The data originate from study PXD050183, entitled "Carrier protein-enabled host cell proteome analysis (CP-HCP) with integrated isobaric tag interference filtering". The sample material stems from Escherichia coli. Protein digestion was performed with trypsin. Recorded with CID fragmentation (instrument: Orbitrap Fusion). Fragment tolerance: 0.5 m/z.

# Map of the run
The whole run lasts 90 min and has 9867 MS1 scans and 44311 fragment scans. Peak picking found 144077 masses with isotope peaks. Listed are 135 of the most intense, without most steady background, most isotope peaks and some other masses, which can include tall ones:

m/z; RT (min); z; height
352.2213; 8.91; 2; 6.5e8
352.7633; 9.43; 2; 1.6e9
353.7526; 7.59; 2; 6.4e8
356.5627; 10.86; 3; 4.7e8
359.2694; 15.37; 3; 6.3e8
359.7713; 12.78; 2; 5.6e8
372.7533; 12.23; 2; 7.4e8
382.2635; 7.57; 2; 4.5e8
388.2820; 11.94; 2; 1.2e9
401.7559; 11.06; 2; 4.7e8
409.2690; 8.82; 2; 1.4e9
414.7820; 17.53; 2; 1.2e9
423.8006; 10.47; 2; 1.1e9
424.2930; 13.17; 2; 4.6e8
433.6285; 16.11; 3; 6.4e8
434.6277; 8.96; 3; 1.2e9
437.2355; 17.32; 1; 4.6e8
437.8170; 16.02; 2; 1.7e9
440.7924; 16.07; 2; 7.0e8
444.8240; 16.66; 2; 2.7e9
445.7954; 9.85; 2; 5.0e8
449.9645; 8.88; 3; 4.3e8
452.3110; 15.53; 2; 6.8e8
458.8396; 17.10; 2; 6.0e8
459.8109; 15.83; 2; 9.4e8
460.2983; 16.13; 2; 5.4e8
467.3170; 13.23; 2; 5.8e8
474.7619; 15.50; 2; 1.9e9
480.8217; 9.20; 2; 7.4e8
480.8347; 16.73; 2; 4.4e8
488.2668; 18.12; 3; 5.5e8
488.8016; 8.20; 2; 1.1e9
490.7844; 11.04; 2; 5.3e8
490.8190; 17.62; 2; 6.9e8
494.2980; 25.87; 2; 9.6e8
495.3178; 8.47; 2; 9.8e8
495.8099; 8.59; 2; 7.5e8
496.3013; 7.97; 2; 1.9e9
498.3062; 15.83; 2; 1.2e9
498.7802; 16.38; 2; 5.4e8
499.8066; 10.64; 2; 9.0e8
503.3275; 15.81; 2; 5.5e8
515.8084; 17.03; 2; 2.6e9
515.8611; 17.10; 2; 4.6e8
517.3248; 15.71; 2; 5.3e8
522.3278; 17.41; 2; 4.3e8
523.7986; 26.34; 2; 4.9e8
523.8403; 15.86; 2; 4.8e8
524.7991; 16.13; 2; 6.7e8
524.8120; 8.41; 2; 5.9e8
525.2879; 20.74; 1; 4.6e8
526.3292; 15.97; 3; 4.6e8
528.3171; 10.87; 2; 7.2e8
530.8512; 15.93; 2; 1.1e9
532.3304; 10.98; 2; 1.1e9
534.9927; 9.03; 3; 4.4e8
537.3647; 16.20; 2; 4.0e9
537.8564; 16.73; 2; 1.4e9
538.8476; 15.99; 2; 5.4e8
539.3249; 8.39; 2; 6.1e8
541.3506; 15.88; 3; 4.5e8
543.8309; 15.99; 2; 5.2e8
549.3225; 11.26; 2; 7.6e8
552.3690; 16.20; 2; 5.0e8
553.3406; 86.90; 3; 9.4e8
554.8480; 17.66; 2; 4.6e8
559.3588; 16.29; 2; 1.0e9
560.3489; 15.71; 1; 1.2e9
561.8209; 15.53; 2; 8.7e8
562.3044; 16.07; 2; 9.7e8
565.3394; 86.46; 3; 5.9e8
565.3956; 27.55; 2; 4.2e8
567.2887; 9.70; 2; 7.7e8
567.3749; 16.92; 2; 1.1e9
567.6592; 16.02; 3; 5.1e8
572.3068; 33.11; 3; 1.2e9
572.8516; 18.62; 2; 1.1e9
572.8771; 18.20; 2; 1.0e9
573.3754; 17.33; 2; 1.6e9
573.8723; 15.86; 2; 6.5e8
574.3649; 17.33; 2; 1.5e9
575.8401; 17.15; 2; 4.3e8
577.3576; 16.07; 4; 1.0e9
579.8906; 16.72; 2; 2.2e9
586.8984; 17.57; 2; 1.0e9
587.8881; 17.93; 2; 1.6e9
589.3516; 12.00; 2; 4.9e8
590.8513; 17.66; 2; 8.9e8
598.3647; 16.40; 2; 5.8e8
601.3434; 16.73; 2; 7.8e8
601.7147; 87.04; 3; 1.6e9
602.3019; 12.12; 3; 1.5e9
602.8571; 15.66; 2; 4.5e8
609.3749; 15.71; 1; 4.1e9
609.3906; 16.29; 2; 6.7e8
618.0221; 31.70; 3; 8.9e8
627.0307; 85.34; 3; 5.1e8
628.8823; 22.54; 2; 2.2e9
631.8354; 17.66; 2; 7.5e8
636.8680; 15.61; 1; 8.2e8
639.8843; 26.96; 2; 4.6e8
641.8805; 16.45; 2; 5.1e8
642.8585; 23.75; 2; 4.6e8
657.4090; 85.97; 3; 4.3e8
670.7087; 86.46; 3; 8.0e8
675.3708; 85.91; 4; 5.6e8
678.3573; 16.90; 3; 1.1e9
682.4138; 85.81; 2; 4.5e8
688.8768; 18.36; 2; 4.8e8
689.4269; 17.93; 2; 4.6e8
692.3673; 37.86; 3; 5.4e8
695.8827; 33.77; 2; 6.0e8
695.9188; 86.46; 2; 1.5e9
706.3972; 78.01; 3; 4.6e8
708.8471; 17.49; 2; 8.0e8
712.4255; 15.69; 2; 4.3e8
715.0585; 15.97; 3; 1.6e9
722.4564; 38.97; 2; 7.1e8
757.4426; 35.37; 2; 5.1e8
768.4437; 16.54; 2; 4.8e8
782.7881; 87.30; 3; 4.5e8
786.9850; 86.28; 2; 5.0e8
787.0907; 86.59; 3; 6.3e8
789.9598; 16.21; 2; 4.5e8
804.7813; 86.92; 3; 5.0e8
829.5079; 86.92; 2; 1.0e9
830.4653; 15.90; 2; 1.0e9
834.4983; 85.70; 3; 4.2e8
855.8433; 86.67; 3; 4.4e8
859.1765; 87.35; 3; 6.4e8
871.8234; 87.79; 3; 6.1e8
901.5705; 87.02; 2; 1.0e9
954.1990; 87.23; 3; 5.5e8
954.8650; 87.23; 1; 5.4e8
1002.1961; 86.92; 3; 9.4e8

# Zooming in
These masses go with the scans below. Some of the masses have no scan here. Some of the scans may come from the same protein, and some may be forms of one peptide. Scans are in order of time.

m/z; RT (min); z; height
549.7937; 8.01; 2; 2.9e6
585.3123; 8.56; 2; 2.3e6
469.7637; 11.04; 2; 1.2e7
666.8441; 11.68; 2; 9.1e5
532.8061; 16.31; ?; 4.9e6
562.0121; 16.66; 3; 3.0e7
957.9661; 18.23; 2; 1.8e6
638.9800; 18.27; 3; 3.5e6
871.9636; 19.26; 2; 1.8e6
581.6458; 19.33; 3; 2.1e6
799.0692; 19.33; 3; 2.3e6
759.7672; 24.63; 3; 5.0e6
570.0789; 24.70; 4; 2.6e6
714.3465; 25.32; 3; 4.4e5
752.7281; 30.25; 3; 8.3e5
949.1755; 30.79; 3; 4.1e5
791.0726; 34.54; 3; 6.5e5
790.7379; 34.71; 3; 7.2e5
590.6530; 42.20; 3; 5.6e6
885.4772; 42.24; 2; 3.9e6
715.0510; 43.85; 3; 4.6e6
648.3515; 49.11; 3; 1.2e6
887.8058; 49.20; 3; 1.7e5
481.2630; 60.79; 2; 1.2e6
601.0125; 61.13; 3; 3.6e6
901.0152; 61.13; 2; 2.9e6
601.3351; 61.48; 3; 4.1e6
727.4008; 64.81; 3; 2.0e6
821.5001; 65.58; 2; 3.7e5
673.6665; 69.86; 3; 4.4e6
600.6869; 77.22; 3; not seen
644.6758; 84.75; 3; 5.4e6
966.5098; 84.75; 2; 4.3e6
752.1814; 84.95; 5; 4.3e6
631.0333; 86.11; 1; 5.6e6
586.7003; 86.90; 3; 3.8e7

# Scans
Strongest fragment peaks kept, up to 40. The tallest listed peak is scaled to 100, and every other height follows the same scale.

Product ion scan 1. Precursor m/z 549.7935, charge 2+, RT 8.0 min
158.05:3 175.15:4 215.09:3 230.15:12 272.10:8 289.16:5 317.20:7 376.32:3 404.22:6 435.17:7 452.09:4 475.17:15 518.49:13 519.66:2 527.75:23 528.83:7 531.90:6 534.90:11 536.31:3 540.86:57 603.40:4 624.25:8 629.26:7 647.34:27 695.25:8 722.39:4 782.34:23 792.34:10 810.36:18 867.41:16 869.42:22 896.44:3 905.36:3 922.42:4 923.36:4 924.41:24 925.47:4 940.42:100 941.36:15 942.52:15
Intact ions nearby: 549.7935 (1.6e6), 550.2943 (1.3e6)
Peaks accounted for: y1-NH3 at 158.05, y1 at 175.15, y2-NH3 at 215.09, y3-NH3 at 272.10, b1 at 317.20, a2 at 376.32, b2 at 404.22, y4-NH3 at 435.17, y4 at 452.09, b3 at 475.17, precursor-H2O²⁺ at 540.86, y6 at 624.25, b5-H2O at 629.26, b5 at 647.34, y7 at 695.25, y8 at 782.34, b6-H2O at 792.34, b6 at 810.36, b7 at 867.41, a8 at 896.44, b8 at 924.41, b8 iso1 at 925.47
Matches:
  [TMT6plex]-SSAATYGGR (prob. 0.99)

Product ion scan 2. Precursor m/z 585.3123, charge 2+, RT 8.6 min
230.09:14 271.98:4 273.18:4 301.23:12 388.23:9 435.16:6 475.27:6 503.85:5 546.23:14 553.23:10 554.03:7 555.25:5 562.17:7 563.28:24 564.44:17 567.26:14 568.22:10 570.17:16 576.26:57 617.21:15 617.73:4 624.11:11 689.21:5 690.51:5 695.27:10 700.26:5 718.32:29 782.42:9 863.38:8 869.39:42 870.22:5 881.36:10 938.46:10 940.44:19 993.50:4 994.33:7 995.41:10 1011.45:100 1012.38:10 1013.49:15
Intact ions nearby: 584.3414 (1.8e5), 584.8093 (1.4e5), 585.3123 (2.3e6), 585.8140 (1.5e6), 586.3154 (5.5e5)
Relative to scan 1, this peptide measures about 71.04 Da heavier. The peaks in common include that scan's y6, y7 and y8. Shifted by that mass: scan 1's b1 to 388.23 (b2 here), b2 to 475.27 (b3 here), b3 to 546.23 (b4 here), b5 to 718.32 (b6 here), b6 to 881.36 (b7 here).
Peaks accounted for: y3-NH3 at 271.98, a1 at 273.18, b1 at 301.23, b2 at 388.23, b3 at 475.27, b4 at 546.23, y5 at 553.23, precursor-H2O²⁺ at 576.26, b5 at 617.21, y6 at 624.11, y7 at 695.27, b6-H2O at 700.26, b6 at 718.32, y8 at 782.42, b7-H2O at 863.38, y9 at 869.39, y9 iso1 at 870.22, b7 at 881.36, b8 at 938.46, b9 at 995.41
Matches:
  [TMT6plex]-ASSAATYGGR (prob. 0.99)

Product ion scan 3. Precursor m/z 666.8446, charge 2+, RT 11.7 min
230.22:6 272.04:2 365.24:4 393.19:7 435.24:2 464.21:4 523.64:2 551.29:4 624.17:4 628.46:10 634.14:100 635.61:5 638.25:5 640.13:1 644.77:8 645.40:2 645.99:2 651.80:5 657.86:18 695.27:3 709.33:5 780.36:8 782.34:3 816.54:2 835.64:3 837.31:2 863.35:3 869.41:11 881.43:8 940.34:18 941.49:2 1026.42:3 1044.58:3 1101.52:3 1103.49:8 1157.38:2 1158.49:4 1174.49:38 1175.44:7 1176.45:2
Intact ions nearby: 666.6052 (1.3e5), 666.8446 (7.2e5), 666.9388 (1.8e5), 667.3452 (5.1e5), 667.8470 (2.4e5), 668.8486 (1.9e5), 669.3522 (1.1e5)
Relative to scan 2, the neutral mass is about 163.06 Da heavier. Shared peaks include scan 2's y6, y7, y8 and y9. Shifted by that mass: scan 2's b1 to 464.21 (b2 here), b2 to 551.29 (b3 here), b3 to 638.25 (b4 here), b4 to 709.33 (b5 here), b5 to 780.36 (b6 here).
Peaks accounted for: y3-NH3 at 272.04, a1 at 365.24, b1 at 393.19, b2 at 464.21, b3 at 551.29, y6 at 624.17, b4 at 638.25, precursor-H2O²⁺ at 657.86, y7 at 695.27, b5 at 709.33, b6 at 780.36, y8 at 782.34, b7-H2O at 863.35, y9 at 869.41, b7 at 881.43, y10 at 940.34, y10 iso1 at 941.49, b8-H2O at 1026.42, b8 at 1044.58, b9 at 1101.52, b10 at 1158.49
Matches:
  [TMT6plex]-YASSAATYGGR (prob. 0.99)

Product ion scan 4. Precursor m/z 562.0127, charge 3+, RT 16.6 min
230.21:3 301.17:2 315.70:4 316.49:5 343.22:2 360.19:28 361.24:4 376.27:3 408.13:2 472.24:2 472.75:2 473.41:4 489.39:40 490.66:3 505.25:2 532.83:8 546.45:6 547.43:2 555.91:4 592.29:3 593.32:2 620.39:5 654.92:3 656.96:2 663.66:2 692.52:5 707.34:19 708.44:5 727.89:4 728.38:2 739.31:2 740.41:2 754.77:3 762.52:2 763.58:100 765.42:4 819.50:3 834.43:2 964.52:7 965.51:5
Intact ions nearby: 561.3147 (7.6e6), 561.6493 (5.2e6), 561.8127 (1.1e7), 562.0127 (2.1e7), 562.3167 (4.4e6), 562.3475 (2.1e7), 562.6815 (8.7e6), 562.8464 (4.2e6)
Peaks accounted for: b1 at 301.17, y1 at 376.27, y4²⁺ at 489.39, b6²⁺ at 532.83, b4 at 592.29, y3 at 620.39, b8²⁺ at 654.92, y7²⁺ at 656.96, y8²⁺ at 692.52, b5 at 707.34, b5 iso1 at 708.44
Matches:
  [TMT6plex]-AAGYDK[TMT6plex]PFK[TMT6plex] (prob. 0.99)

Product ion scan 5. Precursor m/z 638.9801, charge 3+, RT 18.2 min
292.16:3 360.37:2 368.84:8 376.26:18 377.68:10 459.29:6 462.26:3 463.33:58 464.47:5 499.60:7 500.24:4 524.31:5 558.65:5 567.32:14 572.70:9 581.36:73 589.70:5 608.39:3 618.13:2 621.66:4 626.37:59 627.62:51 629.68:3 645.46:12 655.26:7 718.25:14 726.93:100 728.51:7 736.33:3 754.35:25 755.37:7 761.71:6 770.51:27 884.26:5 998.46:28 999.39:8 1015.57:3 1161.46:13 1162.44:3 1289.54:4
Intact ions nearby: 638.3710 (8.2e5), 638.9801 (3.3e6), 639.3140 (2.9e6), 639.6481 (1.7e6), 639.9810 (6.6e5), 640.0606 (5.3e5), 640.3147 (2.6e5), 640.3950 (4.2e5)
Peaks accounted for: y4-H2O²⁺ at 368.84, y1 at 376.26, y4²⁺ at 377.68, y5²⁺ at 459.29, y2 at 463.33, y2 iso1 at 464.47, b6²⁺ at 499.60, b2 at 524.31, b7²⁺ at 581.36, y3-H2O at 608.39, y3 at 626.37, b8²⁺ at 645.46, b3 at 655.26, b9-H2O²⁺ or b9-NH3²⁺ at 718.25, b9²⁺ at 726.93, y4-H2O at 736.33, y4 at 754.35, y4 iso1 at 755.37, b10²⁺ at 770.51, b5 at 884.26, b6 at 998.46, b6 iso1 at 999.39, b7 at 1161.46, b7 iso1 at 1162.44, b8 at 1289.54
Matches:
  [TMT6plex]-YMMDNNYQYSK[TMT6plex] (prob. 0.99)

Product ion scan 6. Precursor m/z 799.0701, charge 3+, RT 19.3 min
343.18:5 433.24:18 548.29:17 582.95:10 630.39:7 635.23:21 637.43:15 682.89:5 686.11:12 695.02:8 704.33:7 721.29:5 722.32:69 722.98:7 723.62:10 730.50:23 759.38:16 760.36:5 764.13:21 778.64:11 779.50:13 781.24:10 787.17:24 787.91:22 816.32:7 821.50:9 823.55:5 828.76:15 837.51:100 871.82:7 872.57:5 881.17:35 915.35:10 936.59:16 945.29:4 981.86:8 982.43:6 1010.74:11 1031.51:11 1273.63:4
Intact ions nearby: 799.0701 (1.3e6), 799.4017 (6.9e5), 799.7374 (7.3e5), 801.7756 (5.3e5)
Peaks accounted for: b1 at 343.18, y2 at 433.24, y3 at 548.29, b3 at 630.39, y4 at 635.23, b9²⁺ at 637.43, y11²⁺ at 682.89, b10²⁺ at 695.02, y5-H2O at 704.33, b11-H2O²⁺ at 721.29, y5 at 722.32, b11²⁺ at 730.50, b4 at 759.38, b4 iso1 at 760.36, b12²⁺ at 787.91, b5 at 816.32, y6 at 821.50, b13²⁺ at 837.51, b14-H2O²⁺ at 871.82, b14²⁺ at 881.17, b15-H2O²⁺ at 915.35, y7 at 936.59, b16²⁺ at 981.86, b17²⁺ at 1010.74, b7 at 1031.51, b9 at 1273.63
Matches:
  [TMT6plex]-ITWEGSQNQDADVSSDGK[TMT6plex] (prob. 0.99)

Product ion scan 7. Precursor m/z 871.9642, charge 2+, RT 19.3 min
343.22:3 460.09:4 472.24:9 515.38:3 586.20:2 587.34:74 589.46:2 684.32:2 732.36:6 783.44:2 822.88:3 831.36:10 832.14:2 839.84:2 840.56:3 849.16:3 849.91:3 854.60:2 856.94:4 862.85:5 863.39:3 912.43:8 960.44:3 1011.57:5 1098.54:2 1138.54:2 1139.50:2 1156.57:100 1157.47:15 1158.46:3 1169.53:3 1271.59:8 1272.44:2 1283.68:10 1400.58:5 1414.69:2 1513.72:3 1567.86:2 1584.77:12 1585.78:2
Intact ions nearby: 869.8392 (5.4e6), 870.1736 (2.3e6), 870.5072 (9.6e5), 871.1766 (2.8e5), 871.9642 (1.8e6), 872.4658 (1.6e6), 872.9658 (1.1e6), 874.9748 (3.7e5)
Peaks accounted for: b1 at 343.22, y4 at 460.09, b2 at 472.24, b3 at 587.34, b4 at 684.32, y7 at 732.36, b5 at 783.44, y8 at 831.36, precursor-H2O²⁺ at 862.85, b6 at 912.43, y9 at 960.44, b7 at 1011.57, b8 at 1098.54, y11-H2O at 1138.54, y11 at 1156.57, y11 iso1 at 1157.47, b9 at 1169.53, y12 at 1271.59, y12 iso1 at 1272.44, b10 at 1283.68, y13 at 1400.58
Matches:
  [TMT6plex]-LEDPVEVSANPSTR (prob. 0.99)

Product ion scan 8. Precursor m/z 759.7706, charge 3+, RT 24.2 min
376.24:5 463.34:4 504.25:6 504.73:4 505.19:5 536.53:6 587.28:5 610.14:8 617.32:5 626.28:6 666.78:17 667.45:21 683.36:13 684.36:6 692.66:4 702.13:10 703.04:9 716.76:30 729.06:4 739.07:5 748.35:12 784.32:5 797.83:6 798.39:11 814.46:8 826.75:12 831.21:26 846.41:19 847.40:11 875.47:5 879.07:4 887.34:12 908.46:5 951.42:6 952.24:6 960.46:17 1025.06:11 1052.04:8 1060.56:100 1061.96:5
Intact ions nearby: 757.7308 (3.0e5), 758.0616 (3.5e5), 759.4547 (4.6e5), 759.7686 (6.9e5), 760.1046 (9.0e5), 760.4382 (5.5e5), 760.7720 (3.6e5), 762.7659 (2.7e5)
Peaks accounted for: y1 at 376.24, y2 at 463.34, b2-H2O at 504.25, b4²⁺ at 504.73, b6²⁺ at 610.14, b7²⁺ at 666.78, y4 at 683.36, y4 iso1 at 684.36, b8²⁺ at 716.76, b9²⁺ at 798.39, y10²⁺ at 814.46, b10²⁺ at 826.75, y5 at 846.41, y5 iso1 at 847.40, y12²⁺ at 960.46
Matches:
  [TMT6plex]-EYEK[TMT6plex]PLNVYGYSK[TMT6plex] (prob. 0.99)

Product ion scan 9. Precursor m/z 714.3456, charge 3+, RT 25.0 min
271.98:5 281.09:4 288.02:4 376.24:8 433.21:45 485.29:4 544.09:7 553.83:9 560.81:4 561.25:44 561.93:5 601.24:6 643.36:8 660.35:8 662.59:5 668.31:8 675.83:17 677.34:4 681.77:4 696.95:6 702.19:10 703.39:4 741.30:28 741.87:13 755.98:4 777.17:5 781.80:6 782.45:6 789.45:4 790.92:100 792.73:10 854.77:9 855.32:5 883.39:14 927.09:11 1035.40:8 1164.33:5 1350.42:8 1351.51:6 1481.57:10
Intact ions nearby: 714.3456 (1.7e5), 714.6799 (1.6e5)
Peaks accounted for: y3²⁺ at 281.09, y1 at 376.24, y2 at 433.21, b5 at 485.29, y8²⁺ at 553.83, y3 at 561.25, y9-H2O²⁺ at 601.24, y4-NH3 at 643.36, y4 at 660.35, b12²⁺ at 675.83, b13²⁺ or b7-H2O at 741.30, b14-H2O²⁺ at 781.80, b14²⁺ at 790.92, b15²⁺ at 854.77, b16²⁺ at 883.39, b9 at 1035.40, b10 at 1164.33, b12 at 1350.42, b12 iso1 at 1351.51, b13 at 1481.57
Matches:
  EAGINNC[Carbamidomethyl]YLEGEMVQGK[TMT6plex] (prob. 0.99)

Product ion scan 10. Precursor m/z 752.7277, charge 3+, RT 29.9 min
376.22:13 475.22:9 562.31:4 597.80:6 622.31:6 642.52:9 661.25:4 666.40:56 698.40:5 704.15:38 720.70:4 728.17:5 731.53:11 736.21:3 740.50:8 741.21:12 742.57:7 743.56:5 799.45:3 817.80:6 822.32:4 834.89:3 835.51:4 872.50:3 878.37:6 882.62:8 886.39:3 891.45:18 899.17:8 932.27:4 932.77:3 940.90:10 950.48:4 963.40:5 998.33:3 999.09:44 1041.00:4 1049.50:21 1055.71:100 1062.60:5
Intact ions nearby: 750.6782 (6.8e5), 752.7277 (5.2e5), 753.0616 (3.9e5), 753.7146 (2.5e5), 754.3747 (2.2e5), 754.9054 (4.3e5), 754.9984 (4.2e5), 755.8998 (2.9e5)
Peaks accounted for: nothing assigned
Matches: unknown

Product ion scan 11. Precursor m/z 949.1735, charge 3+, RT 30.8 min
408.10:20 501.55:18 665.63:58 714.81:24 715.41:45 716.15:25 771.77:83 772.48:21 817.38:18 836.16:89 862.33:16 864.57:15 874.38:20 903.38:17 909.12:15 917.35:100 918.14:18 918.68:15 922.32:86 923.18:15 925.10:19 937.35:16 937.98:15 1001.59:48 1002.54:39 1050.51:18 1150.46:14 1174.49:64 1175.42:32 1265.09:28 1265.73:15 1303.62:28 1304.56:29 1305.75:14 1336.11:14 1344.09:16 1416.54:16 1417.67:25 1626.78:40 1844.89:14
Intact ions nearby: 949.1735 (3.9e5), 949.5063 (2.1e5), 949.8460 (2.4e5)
Peaks accounted for: b3²⁺ at 408.10, b5²⁺ or y9²⁺ at 501.55, b8²⁺ at 665.63, b9²⁺ at 715.41, b10²⁺ at 771.77, b11²⁺ at 836.16, b12²⁺ at 864.57, y8 at 874.38, y17²⁺ or b13²⁺ at 922.32, b5 at 1001.59, b15²⁺ at 1050.51, b17²⁺ at 1150.46, y11 at 1174.49, y11 iso1 at 1175.42, b19²⁺ at 1265.09, y12 at 1303.62, b21²⁺ at 1336.11, y13 at 1416.54
Matches:
  [TMT6plex]-LK[TMT6plex]DSVPC[Carbamidomethyl]AVIEGDQQTVNDAAR selected as M+1 (prob. 0.60)
  [TMT6plex]-LK[TMT6plex]DSVPC[Carbamidomethyl]AVIEGDQ[Deamidated]QTVNDAAR (prob. 0.25)
  [TMT6plex]-LK[TMT6plex]DSVPC[Carbamidomethyl]AVIEGDQQ[Deamidated]TVNDAAR (prob. 0.05)
The 1 Da shift has two readings: isotope or deamidation.

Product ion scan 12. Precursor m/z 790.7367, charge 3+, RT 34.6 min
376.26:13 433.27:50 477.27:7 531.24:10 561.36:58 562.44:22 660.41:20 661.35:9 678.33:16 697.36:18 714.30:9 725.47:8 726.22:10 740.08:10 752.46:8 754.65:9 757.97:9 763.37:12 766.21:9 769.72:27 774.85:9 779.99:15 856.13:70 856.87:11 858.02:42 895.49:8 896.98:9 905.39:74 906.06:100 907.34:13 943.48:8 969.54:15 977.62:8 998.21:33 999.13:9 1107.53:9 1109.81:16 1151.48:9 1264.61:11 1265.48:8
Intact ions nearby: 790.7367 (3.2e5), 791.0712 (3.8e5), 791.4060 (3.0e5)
Relative to scan 9, the neutral mass is about 229.17 Da heavier. Recurring here: that scan's y1, y2, y3 and y4. Shifted by that mass, divided by the ion's charge: that scan's b5 to 714.30, b9 to 1264.61, b14²⁺ to 905.39, b15²⁺ to 969.54, b16²⁺ to 998.21.
Peaks accounted for: y1 at 376.26, y2 at 433.27, y3 at 561.36, y3 iso1 at 562.44, y4 at 660.41, y4 iso1 at 661.35, b10²⁺ or b5-NH3 at 697.36, b5 at 714.30, b11²⁺ at 726.22, b13²⁺ at 856.13, b14²⁺ at 905.39, b15²⁺ at 969.54, y7 at 977.62, b16²⁺ at 998.21, b8 at 1151.48, b9 at 1264.61, b9 iso1 at 1265.48
Matches:
  [TMT6plex]-EAGINNC[Carbamidomethyl]YLEGEMVQGK[TMT6plex] (prob. 0.99)

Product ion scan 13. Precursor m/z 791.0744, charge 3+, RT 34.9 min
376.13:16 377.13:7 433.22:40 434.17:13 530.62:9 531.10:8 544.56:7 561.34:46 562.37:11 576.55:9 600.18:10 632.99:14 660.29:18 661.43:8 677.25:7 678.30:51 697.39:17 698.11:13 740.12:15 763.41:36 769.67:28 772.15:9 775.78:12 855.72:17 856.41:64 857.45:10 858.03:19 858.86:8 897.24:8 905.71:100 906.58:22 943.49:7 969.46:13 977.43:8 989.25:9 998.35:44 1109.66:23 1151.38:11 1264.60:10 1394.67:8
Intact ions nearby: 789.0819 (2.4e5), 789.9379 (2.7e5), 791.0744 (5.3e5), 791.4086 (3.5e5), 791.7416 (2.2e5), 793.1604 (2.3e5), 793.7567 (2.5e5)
Peaks accounted for: y1 at 376.13, y2 at 433.22, y2 iso1 at 434.17, y8-H2O²⁺ at 544.56, y3 at 561.34, y3 iso1 at 562.37, b8²⁺ at 576.55, b4 at 600.18, b9²⁺ at 632.99, y4 at 660.29, y4 iso1 at 661.43, b10²⁺ at 697.39, y11²⁺ at 772.15, b13²⁺ at 855.72, b14²⁺ at 905.71, b15²⁺ at 969.46, y7 at 977.43, b16²⁺ at 998.35, b8 at 1151.38, b9 at 1264.60
Matches:
  [TMT6plex]-EAGINNC[Carbamidomethyl]YLEGEMVQGK[TMT6plex] selected as M+1 (prob. 0.85)

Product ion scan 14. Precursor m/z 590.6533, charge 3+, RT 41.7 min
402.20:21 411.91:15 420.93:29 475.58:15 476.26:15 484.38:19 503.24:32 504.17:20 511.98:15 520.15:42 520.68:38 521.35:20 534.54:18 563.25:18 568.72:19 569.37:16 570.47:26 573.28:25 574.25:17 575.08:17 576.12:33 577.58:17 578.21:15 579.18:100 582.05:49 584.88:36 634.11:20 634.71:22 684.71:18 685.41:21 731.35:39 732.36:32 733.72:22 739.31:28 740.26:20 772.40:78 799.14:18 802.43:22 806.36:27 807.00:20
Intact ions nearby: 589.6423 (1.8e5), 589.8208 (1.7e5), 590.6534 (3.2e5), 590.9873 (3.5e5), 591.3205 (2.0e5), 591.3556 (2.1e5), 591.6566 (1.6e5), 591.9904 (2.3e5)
Peaks accounted for: y3 at 402.20, y4 at 503.24, b7²⁺ at 520.15, precursor-H2O³⁺ at 584.88, b10²⁺ at 684.71, y6 at 731.35, b4 at 739.31, y7 at 802.43
Matches:
  [TMT6plex]-YQAFTQADLTNLR (prob. 0.99)

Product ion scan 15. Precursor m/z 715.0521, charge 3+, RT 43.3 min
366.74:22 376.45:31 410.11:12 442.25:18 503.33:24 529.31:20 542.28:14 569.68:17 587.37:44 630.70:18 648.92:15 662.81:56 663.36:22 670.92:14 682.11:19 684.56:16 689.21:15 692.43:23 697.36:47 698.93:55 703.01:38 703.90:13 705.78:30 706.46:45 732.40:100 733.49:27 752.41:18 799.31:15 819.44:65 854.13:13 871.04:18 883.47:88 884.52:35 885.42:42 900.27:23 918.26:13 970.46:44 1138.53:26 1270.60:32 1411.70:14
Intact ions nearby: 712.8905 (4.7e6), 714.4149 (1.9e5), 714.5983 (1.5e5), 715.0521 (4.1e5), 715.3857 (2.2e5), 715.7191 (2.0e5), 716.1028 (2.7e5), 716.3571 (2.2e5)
Peaks accounted for: y5²⁺ at 366.74, y1 at 376.45, b6²⁺ at 442.25, y3-NH3 or y7²⁺ at 503.33, b3 at 542.28, b9²⁺ at 569.68, y9²⁺ at 587.37, y10²⁺ at 630.70, b10²⁺ at 662.81, b11-H2O²⁺ at 697.36, b11²⁺ at 706.46, y5 at 732.40, y5 iso1 at 733.49, b5 at 752.41, y6 at 819.44, b6 at 883.47, b7 at 970.46, b9 at 1138.53, b11 at 1411.70
Matches:
  [TMT6plex]-SPQPLMSPAWSPDGSK[TMT6plex] (prob. 0.99)

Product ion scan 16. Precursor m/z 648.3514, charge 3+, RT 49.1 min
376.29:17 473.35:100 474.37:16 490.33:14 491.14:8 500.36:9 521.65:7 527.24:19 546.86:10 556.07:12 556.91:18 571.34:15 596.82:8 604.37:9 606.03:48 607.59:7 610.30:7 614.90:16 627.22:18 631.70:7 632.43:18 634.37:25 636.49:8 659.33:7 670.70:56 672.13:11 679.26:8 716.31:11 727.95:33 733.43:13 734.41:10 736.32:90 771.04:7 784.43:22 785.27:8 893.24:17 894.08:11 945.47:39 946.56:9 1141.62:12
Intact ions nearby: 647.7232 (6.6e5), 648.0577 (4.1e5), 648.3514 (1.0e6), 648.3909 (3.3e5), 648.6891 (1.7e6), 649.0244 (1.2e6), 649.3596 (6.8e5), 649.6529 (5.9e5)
Peaks accounted for: y1 at 376.29, y2 at 473.35, y2 iso1 at 474.37, b9-H2O²⁺ at 596.82, y3 at 604.37, b9²⁺ at 606.03, b10²⁺ at 670.70, y4-NH3 at 716.31, y4 at 733.43, b11²⁺ at 736.32, b12²⁺ at 784.43
Matches:
  [TMT6plex]-GLHEAGWMVEMPK[TMT6plex] (prob. 0.99)

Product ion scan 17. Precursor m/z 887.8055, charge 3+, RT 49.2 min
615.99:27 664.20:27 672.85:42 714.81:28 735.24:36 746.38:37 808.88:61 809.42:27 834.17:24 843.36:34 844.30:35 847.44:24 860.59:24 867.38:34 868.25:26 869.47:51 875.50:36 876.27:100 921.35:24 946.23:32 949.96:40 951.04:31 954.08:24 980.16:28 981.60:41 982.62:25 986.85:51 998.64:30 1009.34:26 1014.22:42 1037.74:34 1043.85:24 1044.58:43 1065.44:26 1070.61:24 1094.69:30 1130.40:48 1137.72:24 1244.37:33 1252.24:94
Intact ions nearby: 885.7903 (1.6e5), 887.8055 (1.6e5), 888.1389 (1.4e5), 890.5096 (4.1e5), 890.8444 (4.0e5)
Peaks accounted for: b10²⁺ at 615.99, b11²⁺ at 672.85, y5 at 746.38, b14²⁺ at 844.30, y6 at 860.59, y15²⁺ at 949.96, b17²⁺ at 986.85, y8-NH3 at 1070.61, b19²⁺ at 1094.69
Matches:
  [TMT6plex]-GSMASVAFHLNTQLNNGESPK[TMT6plex] selected as M+1 (prob. 0.80)

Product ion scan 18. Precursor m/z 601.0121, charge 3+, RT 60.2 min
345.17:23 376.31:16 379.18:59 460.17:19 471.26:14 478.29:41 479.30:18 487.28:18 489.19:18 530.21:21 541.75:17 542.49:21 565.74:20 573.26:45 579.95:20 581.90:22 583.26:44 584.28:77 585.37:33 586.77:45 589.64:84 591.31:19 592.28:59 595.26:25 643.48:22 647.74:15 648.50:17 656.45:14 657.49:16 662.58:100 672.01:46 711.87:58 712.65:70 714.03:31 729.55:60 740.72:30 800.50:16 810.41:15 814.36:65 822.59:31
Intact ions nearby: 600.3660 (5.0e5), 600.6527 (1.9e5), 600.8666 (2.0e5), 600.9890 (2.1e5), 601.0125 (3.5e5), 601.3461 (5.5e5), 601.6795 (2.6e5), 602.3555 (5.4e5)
Peaks accounted for: y3 at 379.18, b2 at 471.26, y4 at 478.29, b8²⁺ at 541.75, y5-H2O at 573.26, b3 at 584.28, b3 iso1 at 585.37, y5 at 591.31, precursor-H2O³⁺ at 595.26, b10²⁺ at 662.58, b11²⁺ at 711.87, b12²⁺ at 740.72, b5 at 810.41, b13²⁺ at 814.36
Matches:
  [TMT6plex]-QILPEANSQIVGFR (prob. 0.90)

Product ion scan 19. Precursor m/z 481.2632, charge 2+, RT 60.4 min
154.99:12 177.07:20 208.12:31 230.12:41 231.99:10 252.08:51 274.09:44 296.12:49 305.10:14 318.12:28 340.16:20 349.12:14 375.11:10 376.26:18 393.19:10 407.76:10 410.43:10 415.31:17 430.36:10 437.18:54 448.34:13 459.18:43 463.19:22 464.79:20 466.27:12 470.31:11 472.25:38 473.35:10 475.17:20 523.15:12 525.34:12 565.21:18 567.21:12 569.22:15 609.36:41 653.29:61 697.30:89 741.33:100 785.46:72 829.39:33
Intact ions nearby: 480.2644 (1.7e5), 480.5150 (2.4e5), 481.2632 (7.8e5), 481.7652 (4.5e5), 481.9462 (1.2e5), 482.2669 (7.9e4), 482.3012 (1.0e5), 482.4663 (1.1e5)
Peaks accounted for: nothing assigned
Matches: unidentified

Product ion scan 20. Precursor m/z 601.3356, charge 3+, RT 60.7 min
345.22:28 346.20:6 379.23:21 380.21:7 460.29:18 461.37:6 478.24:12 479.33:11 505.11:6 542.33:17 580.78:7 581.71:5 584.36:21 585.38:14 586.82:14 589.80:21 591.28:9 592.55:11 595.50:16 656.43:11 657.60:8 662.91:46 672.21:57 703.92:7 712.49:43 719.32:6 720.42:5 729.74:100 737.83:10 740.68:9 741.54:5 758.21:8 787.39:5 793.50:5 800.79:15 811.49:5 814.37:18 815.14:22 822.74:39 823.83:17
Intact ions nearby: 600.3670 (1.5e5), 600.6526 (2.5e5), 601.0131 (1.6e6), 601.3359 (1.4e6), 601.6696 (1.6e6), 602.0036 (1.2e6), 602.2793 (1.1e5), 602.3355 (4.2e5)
Against scan 18, this peptide measures about 0.97 Da heavier. The peaks in common include that scan's b10²⁺, b13²⁺, y3, y4 and y5.
Peaks accounted for: y3 at 379.23, y3 iso1 at 380.21, y4-H2O at 460.29, y4-H2O iso1 at 461.37, y4 at 478.24, b8²⁺ at 542.33, y5 at 591.28, precursor-H2O³⁺ at 595.50, b10²⁺ at 662.91, b11²⁺ at 712.49, y6 at 719.32, b5-H2O at 793.50, b5 at 811.49, b13²⁺ at 814.37
Matches:
  [TMT6plex]-Q[Deamidated]ILPEANSQIVGFR (prob. 0.70)
  [TMT6plex]-QILPEAN[Deamidated]SQIVGFR (prob. 0.15)
Localization is not certain.

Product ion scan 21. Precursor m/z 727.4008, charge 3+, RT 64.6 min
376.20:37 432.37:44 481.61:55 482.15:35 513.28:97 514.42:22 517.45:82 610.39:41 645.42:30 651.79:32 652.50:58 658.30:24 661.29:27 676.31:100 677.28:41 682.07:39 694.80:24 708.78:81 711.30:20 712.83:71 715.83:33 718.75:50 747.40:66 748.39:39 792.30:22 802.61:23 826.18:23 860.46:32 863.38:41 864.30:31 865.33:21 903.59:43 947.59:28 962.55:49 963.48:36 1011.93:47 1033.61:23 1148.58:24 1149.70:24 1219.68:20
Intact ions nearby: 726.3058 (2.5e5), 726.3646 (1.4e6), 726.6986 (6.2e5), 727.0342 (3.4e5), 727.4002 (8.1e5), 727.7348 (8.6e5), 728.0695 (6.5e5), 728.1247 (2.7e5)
Peaks accounted for: y1 at 376.20, y2 at 513.28, y2 iso1 at 514.42, b8²⁺ at 517.45, b10²⁺ at 610.39, b11-H2O²⁺ at 651.79, y3-H2O at 658.30, b11²⁺ at 661.29, y3 at 676.31, y3 iso1 at 677.28, y11²⁺ at 694.80, y4 at 747.40, y4 iso1 at 748.39, b5 at 792.30, y5 at 860.46, b6 at 863.38, b7 at 962.55, b7 iso1 at 963.48, b8 at 1033.61, b9 at 1148.58, b10 at 1219.68
Matches:
  [TMT6plex]-AESFQAVADATLAYHK[TMT6plex] (prob. 0.99)

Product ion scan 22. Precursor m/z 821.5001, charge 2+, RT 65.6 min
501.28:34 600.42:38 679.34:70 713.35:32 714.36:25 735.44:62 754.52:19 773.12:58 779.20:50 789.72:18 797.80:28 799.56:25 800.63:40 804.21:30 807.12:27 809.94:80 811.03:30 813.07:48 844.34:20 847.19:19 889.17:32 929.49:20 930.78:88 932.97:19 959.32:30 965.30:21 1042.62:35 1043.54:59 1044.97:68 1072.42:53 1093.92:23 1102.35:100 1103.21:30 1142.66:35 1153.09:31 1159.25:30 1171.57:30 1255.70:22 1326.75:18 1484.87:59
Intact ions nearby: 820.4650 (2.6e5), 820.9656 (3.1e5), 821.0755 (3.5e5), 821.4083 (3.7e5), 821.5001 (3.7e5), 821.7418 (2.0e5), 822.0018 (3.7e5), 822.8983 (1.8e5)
Peaks accounted for: b3 at 501.28, b4 at 600.42, b5 at 713.35, y9 at 929.49, y10 at 1042.62
Matches:
  [TMT6plex]-SALVIQTLANGAVR (prob. 0.60)

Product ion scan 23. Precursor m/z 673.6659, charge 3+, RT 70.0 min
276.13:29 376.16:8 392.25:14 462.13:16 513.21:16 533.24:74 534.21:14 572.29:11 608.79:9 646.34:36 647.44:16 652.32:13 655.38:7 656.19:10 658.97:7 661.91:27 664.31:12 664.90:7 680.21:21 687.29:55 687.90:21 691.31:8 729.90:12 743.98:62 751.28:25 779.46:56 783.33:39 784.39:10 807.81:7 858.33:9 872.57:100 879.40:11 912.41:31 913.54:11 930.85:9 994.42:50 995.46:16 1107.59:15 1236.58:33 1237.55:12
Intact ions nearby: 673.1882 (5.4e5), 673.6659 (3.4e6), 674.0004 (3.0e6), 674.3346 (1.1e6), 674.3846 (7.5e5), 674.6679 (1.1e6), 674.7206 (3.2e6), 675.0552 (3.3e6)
Peaks accounted for: y2 at 276.13, b5²⁺ at 376.16, y7²⁺ at 392.25, y4 at 462.13, y9²⁺ at 513.21, y5 or b3 at 533.24, y6 at 646.34, y6 iso1 at 647.44, a4 at 652.32, b4 at 680.21, b10²⁺ at 687.29, y13²⁺ or b11²⁺ at 743.98, b5 at 751.28, b12²⁺ at 779.46, y7 at 783.33, y7 iso1 at 784.39, b13²⁺ at 807.81, b14²⁺ at 872.57, b6 at 879.40, y8 at 912.41, y8 iso1 at 913.54, b7 at 994.42, b7 iso1 at 995.46, b8 at 1107.59, b9 at 1236.58, b9 iso1 at 1237.55
Matches:
  [TMT6plex]-DMGFAQDIEHIAGETR (prob. 0.99)

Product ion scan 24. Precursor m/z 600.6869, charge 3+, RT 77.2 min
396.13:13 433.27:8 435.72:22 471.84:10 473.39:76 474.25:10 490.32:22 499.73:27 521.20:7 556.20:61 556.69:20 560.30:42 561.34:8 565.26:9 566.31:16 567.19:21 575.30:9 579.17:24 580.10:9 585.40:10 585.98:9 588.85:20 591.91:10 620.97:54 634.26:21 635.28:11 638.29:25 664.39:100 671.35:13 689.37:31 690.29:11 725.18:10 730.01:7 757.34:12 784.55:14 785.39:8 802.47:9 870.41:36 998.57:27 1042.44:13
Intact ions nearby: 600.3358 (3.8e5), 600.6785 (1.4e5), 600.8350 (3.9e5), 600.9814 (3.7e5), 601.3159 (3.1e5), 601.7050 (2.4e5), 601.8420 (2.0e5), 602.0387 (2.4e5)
Peaks accounted for: b6²⁺ at 435.72, y2 at 473.39, y2 iso1 at 474.25, b2 at 490.32, b7²⁺ at 499.73, b8²⁺ at 556.20, y3 at 560.30, y3 iso1 at 561.34, a3 at 575.30, b9²⁺ at 620.97, b10²⁺ at 664.39, y4-H2O at 671.35, y4 at 689.37, y4 iso1 at 690.29, b5 at 757.34, y5 at 802.47, b6 at 870.41, b7 at 998.57
Matches:
  [TMT6plex]-EMLPGIQLESPK[TMT6plex] (prob. 0.99)

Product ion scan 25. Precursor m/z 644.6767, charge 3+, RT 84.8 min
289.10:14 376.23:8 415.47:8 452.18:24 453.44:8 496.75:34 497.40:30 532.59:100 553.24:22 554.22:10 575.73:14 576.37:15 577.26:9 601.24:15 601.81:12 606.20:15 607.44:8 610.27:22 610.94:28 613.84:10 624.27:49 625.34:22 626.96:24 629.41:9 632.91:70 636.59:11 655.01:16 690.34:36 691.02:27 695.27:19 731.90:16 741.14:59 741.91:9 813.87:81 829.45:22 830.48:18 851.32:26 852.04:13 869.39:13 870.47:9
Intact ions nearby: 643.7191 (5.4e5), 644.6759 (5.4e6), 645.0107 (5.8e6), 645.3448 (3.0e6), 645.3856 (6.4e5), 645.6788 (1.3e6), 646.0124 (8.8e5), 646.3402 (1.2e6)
Relative to scan 3, the neutral mass is about 599.33 Da heavier. The peaks in common include that scan's y6, y7 and y9.
Peaks accounted for: y3 at 289.10, y4 at 452.18, b6²⁺ at 496.75, y5 at 553.24, y5 iso1 at 554.22, b8²⁺ at 575.73, b9-H2O²⁺ at 610.27, y6 at 624.27, y6 iso1 at 625.34, b10²⁺ at 655.01, b11²⁺ at 690.34, y7 at 695.27, b12-H2O²⁺ at 731.90, b12²⁺ at 741.14, b5 at 829.45, y9-H2O or b14²⁺ at 851.32, y9 at 869.39
Matches:
  [TMT6plex]-EIPFLYASSAATYGGR (prob. 0.90)

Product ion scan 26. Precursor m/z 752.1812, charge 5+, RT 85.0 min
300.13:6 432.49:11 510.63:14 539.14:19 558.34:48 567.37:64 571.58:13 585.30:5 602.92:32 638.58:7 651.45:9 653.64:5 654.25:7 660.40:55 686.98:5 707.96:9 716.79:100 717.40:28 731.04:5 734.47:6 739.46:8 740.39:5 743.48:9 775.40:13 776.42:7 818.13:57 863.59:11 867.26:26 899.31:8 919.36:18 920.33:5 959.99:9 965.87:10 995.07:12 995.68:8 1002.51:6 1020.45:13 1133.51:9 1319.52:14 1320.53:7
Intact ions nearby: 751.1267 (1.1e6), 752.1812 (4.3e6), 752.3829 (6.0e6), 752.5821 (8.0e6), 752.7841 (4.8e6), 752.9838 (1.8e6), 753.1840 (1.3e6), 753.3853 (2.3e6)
Peaks accounted for: y5²⁺ at 432.49, y6²⁺ at 510.63, y7²⁺ or y2 at 539.14, y11²⁺ at 739.46, b5 at 775.40, b5 iso1 at 776.42, y20³⁺ at 818.13, y5 at 863.59, y14²⁺ at 899.31, y24³⁺ at 995.07, y6-NH3 at 1002.51
Matches:
  [TMT6plex]-SNNTEPTWFPDSQNLAFTSDQAGRPQVYK[TMT6plex] (prob. 0.90)

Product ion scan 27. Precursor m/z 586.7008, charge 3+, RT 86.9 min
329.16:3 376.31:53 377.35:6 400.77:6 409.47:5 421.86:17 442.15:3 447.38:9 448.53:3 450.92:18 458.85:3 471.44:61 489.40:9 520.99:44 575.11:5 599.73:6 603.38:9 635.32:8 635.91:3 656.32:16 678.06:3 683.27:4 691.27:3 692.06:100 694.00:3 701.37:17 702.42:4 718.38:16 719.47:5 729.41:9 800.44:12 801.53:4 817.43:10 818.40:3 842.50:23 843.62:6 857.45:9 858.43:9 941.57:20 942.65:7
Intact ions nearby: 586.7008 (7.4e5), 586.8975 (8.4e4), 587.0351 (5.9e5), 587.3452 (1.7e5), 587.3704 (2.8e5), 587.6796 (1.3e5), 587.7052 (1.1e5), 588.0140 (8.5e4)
Peaks accounted for: y1 at 376.31, y1 iso1 at 377.35, b6²⁺ at 421.86, y6²⁺ at 458.85, b7²⁺ at 471.44, y2 at 489.40, b8²⁺ at 520.99, y3 at 603.38, b10²⁺ at 635.32, b11²⁺ at 692.06, y4-NH3 at 701.37, y4-NH3 iso1 at 702.42, y4 at 718.38, y4 iso1 at 719.47, b5 at 729.41, y5-NH3 at 800.44, y5-NH3 iso1 at 801.53, y5 at 817.43, y5 iso1 at 818.40, b6 at 842.50, b6 iso1 at 843.62, b7 at 941.57, b7 iso1 at 942.65
Matches:
  [TMT6plex]-GITDILVVDNLK[TMT6plex] (prob. 0.99)

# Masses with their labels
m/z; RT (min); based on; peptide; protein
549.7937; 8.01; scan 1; [TMT6plex]-SSAATYGGR; hldD
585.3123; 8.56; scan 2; [TMT6plex]-ASSAATYGGR; hldD
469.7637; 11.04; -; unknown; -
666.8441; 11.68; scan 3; [TMT6plex]-YASSAATYGGR; hldD
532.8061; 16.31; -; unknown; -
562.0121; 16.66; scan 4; [TMT6plex]-AAGYDK[TMT6plex]PFK[TMT6plex]; hldD
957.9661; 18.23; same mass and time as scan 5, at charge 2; [TMT6plex]-YMMDNNYQYSK[TMT6plex]; hldD
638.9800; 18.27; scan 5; [TMT6plex]-YMMDNNYQYSK[TMT6plex]; hldD
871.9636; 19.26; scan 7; [TMT6plex]-LEDPVEVSANPSTR; srmB
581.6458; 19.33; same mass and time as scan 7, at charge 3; [TMT6plex]-LEDPVEVSANPSTR; srmB
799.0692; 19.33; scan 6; [TMT6plex]-ITWEGSQNQDADVSSDGK[TMT6plex]; tolB
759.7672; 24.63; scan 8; [TMT6plex]-EYEK[TMT6plex]PLNVYGYSK[TMT6plex]; hldD
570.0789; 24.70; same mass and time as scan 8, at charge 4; [TMT6plex]-EYEK[TMT6plex]PLNVYGYSK[TMT6plex]; hldD
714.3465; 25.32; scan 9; EAGINNC[Carbamidomethyl]YLEGEMVQGK[TMT6plex]; srmB
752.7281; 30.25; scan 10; unknown; -
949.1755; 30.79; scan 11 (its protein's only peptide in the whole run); [TMT6plex]-LK[TMT6plex]DSVPC[Carbamidomethyl]AVIEGDQQTVNDAAR selected as M+1 (uncertain); hypB (rests on one peptide)
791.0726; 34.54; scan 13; [TMT6plex]-EAGINNC[Carbamidomethyl]YLEGEMVQGK[TMT6plex] selected as M+1; srmB
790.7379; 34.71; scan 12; [TMT6plex]-EAGINNC[Carbamidomethyl]YLEGEMVQGK[TMT6plex]; srmB
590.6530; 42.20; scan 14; [TMT6plex]-YQAFTQADLTNLR; hldD
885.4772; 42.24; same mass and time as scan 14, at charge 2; [TMT6plex]-YQAFTQADLTNLR; hldD
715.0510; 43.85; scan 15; [TMT6plex]-SPQPLMSPAWSPDGSK[TMT6plex]; tolB
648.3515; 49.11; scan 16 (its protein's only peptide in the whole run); [TMT6plex]-GLHEAGWMVEMPK[TMT6plex]; alaC (rests on one peptide)
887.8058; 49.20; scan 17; [TMT6plex]-GSMASVAFHLNTQLNNGESPK[TMT6plex] selected as M+1 (uncertain); hldD, if the peptide is right
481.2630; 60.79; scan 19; unknown; -
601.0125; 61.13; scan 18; [TMT6plex]-QILPEANSQIVGFR; hldD
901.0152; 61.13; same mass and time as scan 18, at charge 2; [TMT6plex]-QILPEANSQIVGFR; hldD
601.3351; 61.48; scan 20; [TMT6plex]-Q[Deamidated]ILPEANSQIVGFR (site uncertain); hldD
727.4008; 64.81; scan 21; [TMT6plex]-AESFQAVADATLAYHK[TMT6plex]; hldD
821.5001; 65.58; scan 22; [TMT6plex]-SALVIQTLANGAVR (uncertain); tolB, if the peptide is right
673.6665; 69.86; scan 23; [TMT6plex]-DMGFAQDIEHIAGETR; srmB
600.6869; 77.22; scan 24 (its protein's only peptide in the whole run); [TMT6plex]-EMLPGIQLESPK[TMT6plex]; yaiW (rests on one peptide)
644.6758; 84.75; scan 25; [TMT6plex]-EIPFLYASSAATYGGR; hldD
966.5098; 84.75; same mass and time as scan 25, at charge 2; [TMT6plex]-EIPFLYASSAATYGGR; hldD
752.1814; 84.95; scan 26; [TMT6plex]-SNNTEPTWFPDSQNLAFTSDQAGRPQVYK[TMT6plex]; tolB
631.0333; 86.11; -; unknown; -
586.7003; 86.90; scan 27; [TMT6plex]-GITDILVVDNLK[TMT6plex]; hldD

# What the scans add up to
- Scans 1, 2, 3, 4, 5, 8, 14, 18, 20, 21, 25 and 27: 11 peptides of ADP-L-glycero-D-manno-heptose-6-epimerase (hldD, P67911). These scans cover residues 23-34, 88-98, 108-123, 132-144, 153-166, 240-255 and 272-293 of its 310 residues. Scan 17 may belong here too.
- Scans 6, 15 and 26: 3 peptides of Tol-Pal system protein TolB (tolB, P0A857). These scans cover residues 198-213, 288-316 and 327-344 of its 430 residues. Scan 22 may belong here too.
- Scans 7, 9, 12, 13 and 23: 3 peptides of ATP-dependent RNA helicase SrmB (srmB, P21507). These scans cover residues 164-179, 204-217 and 270-286 of its 444 residues.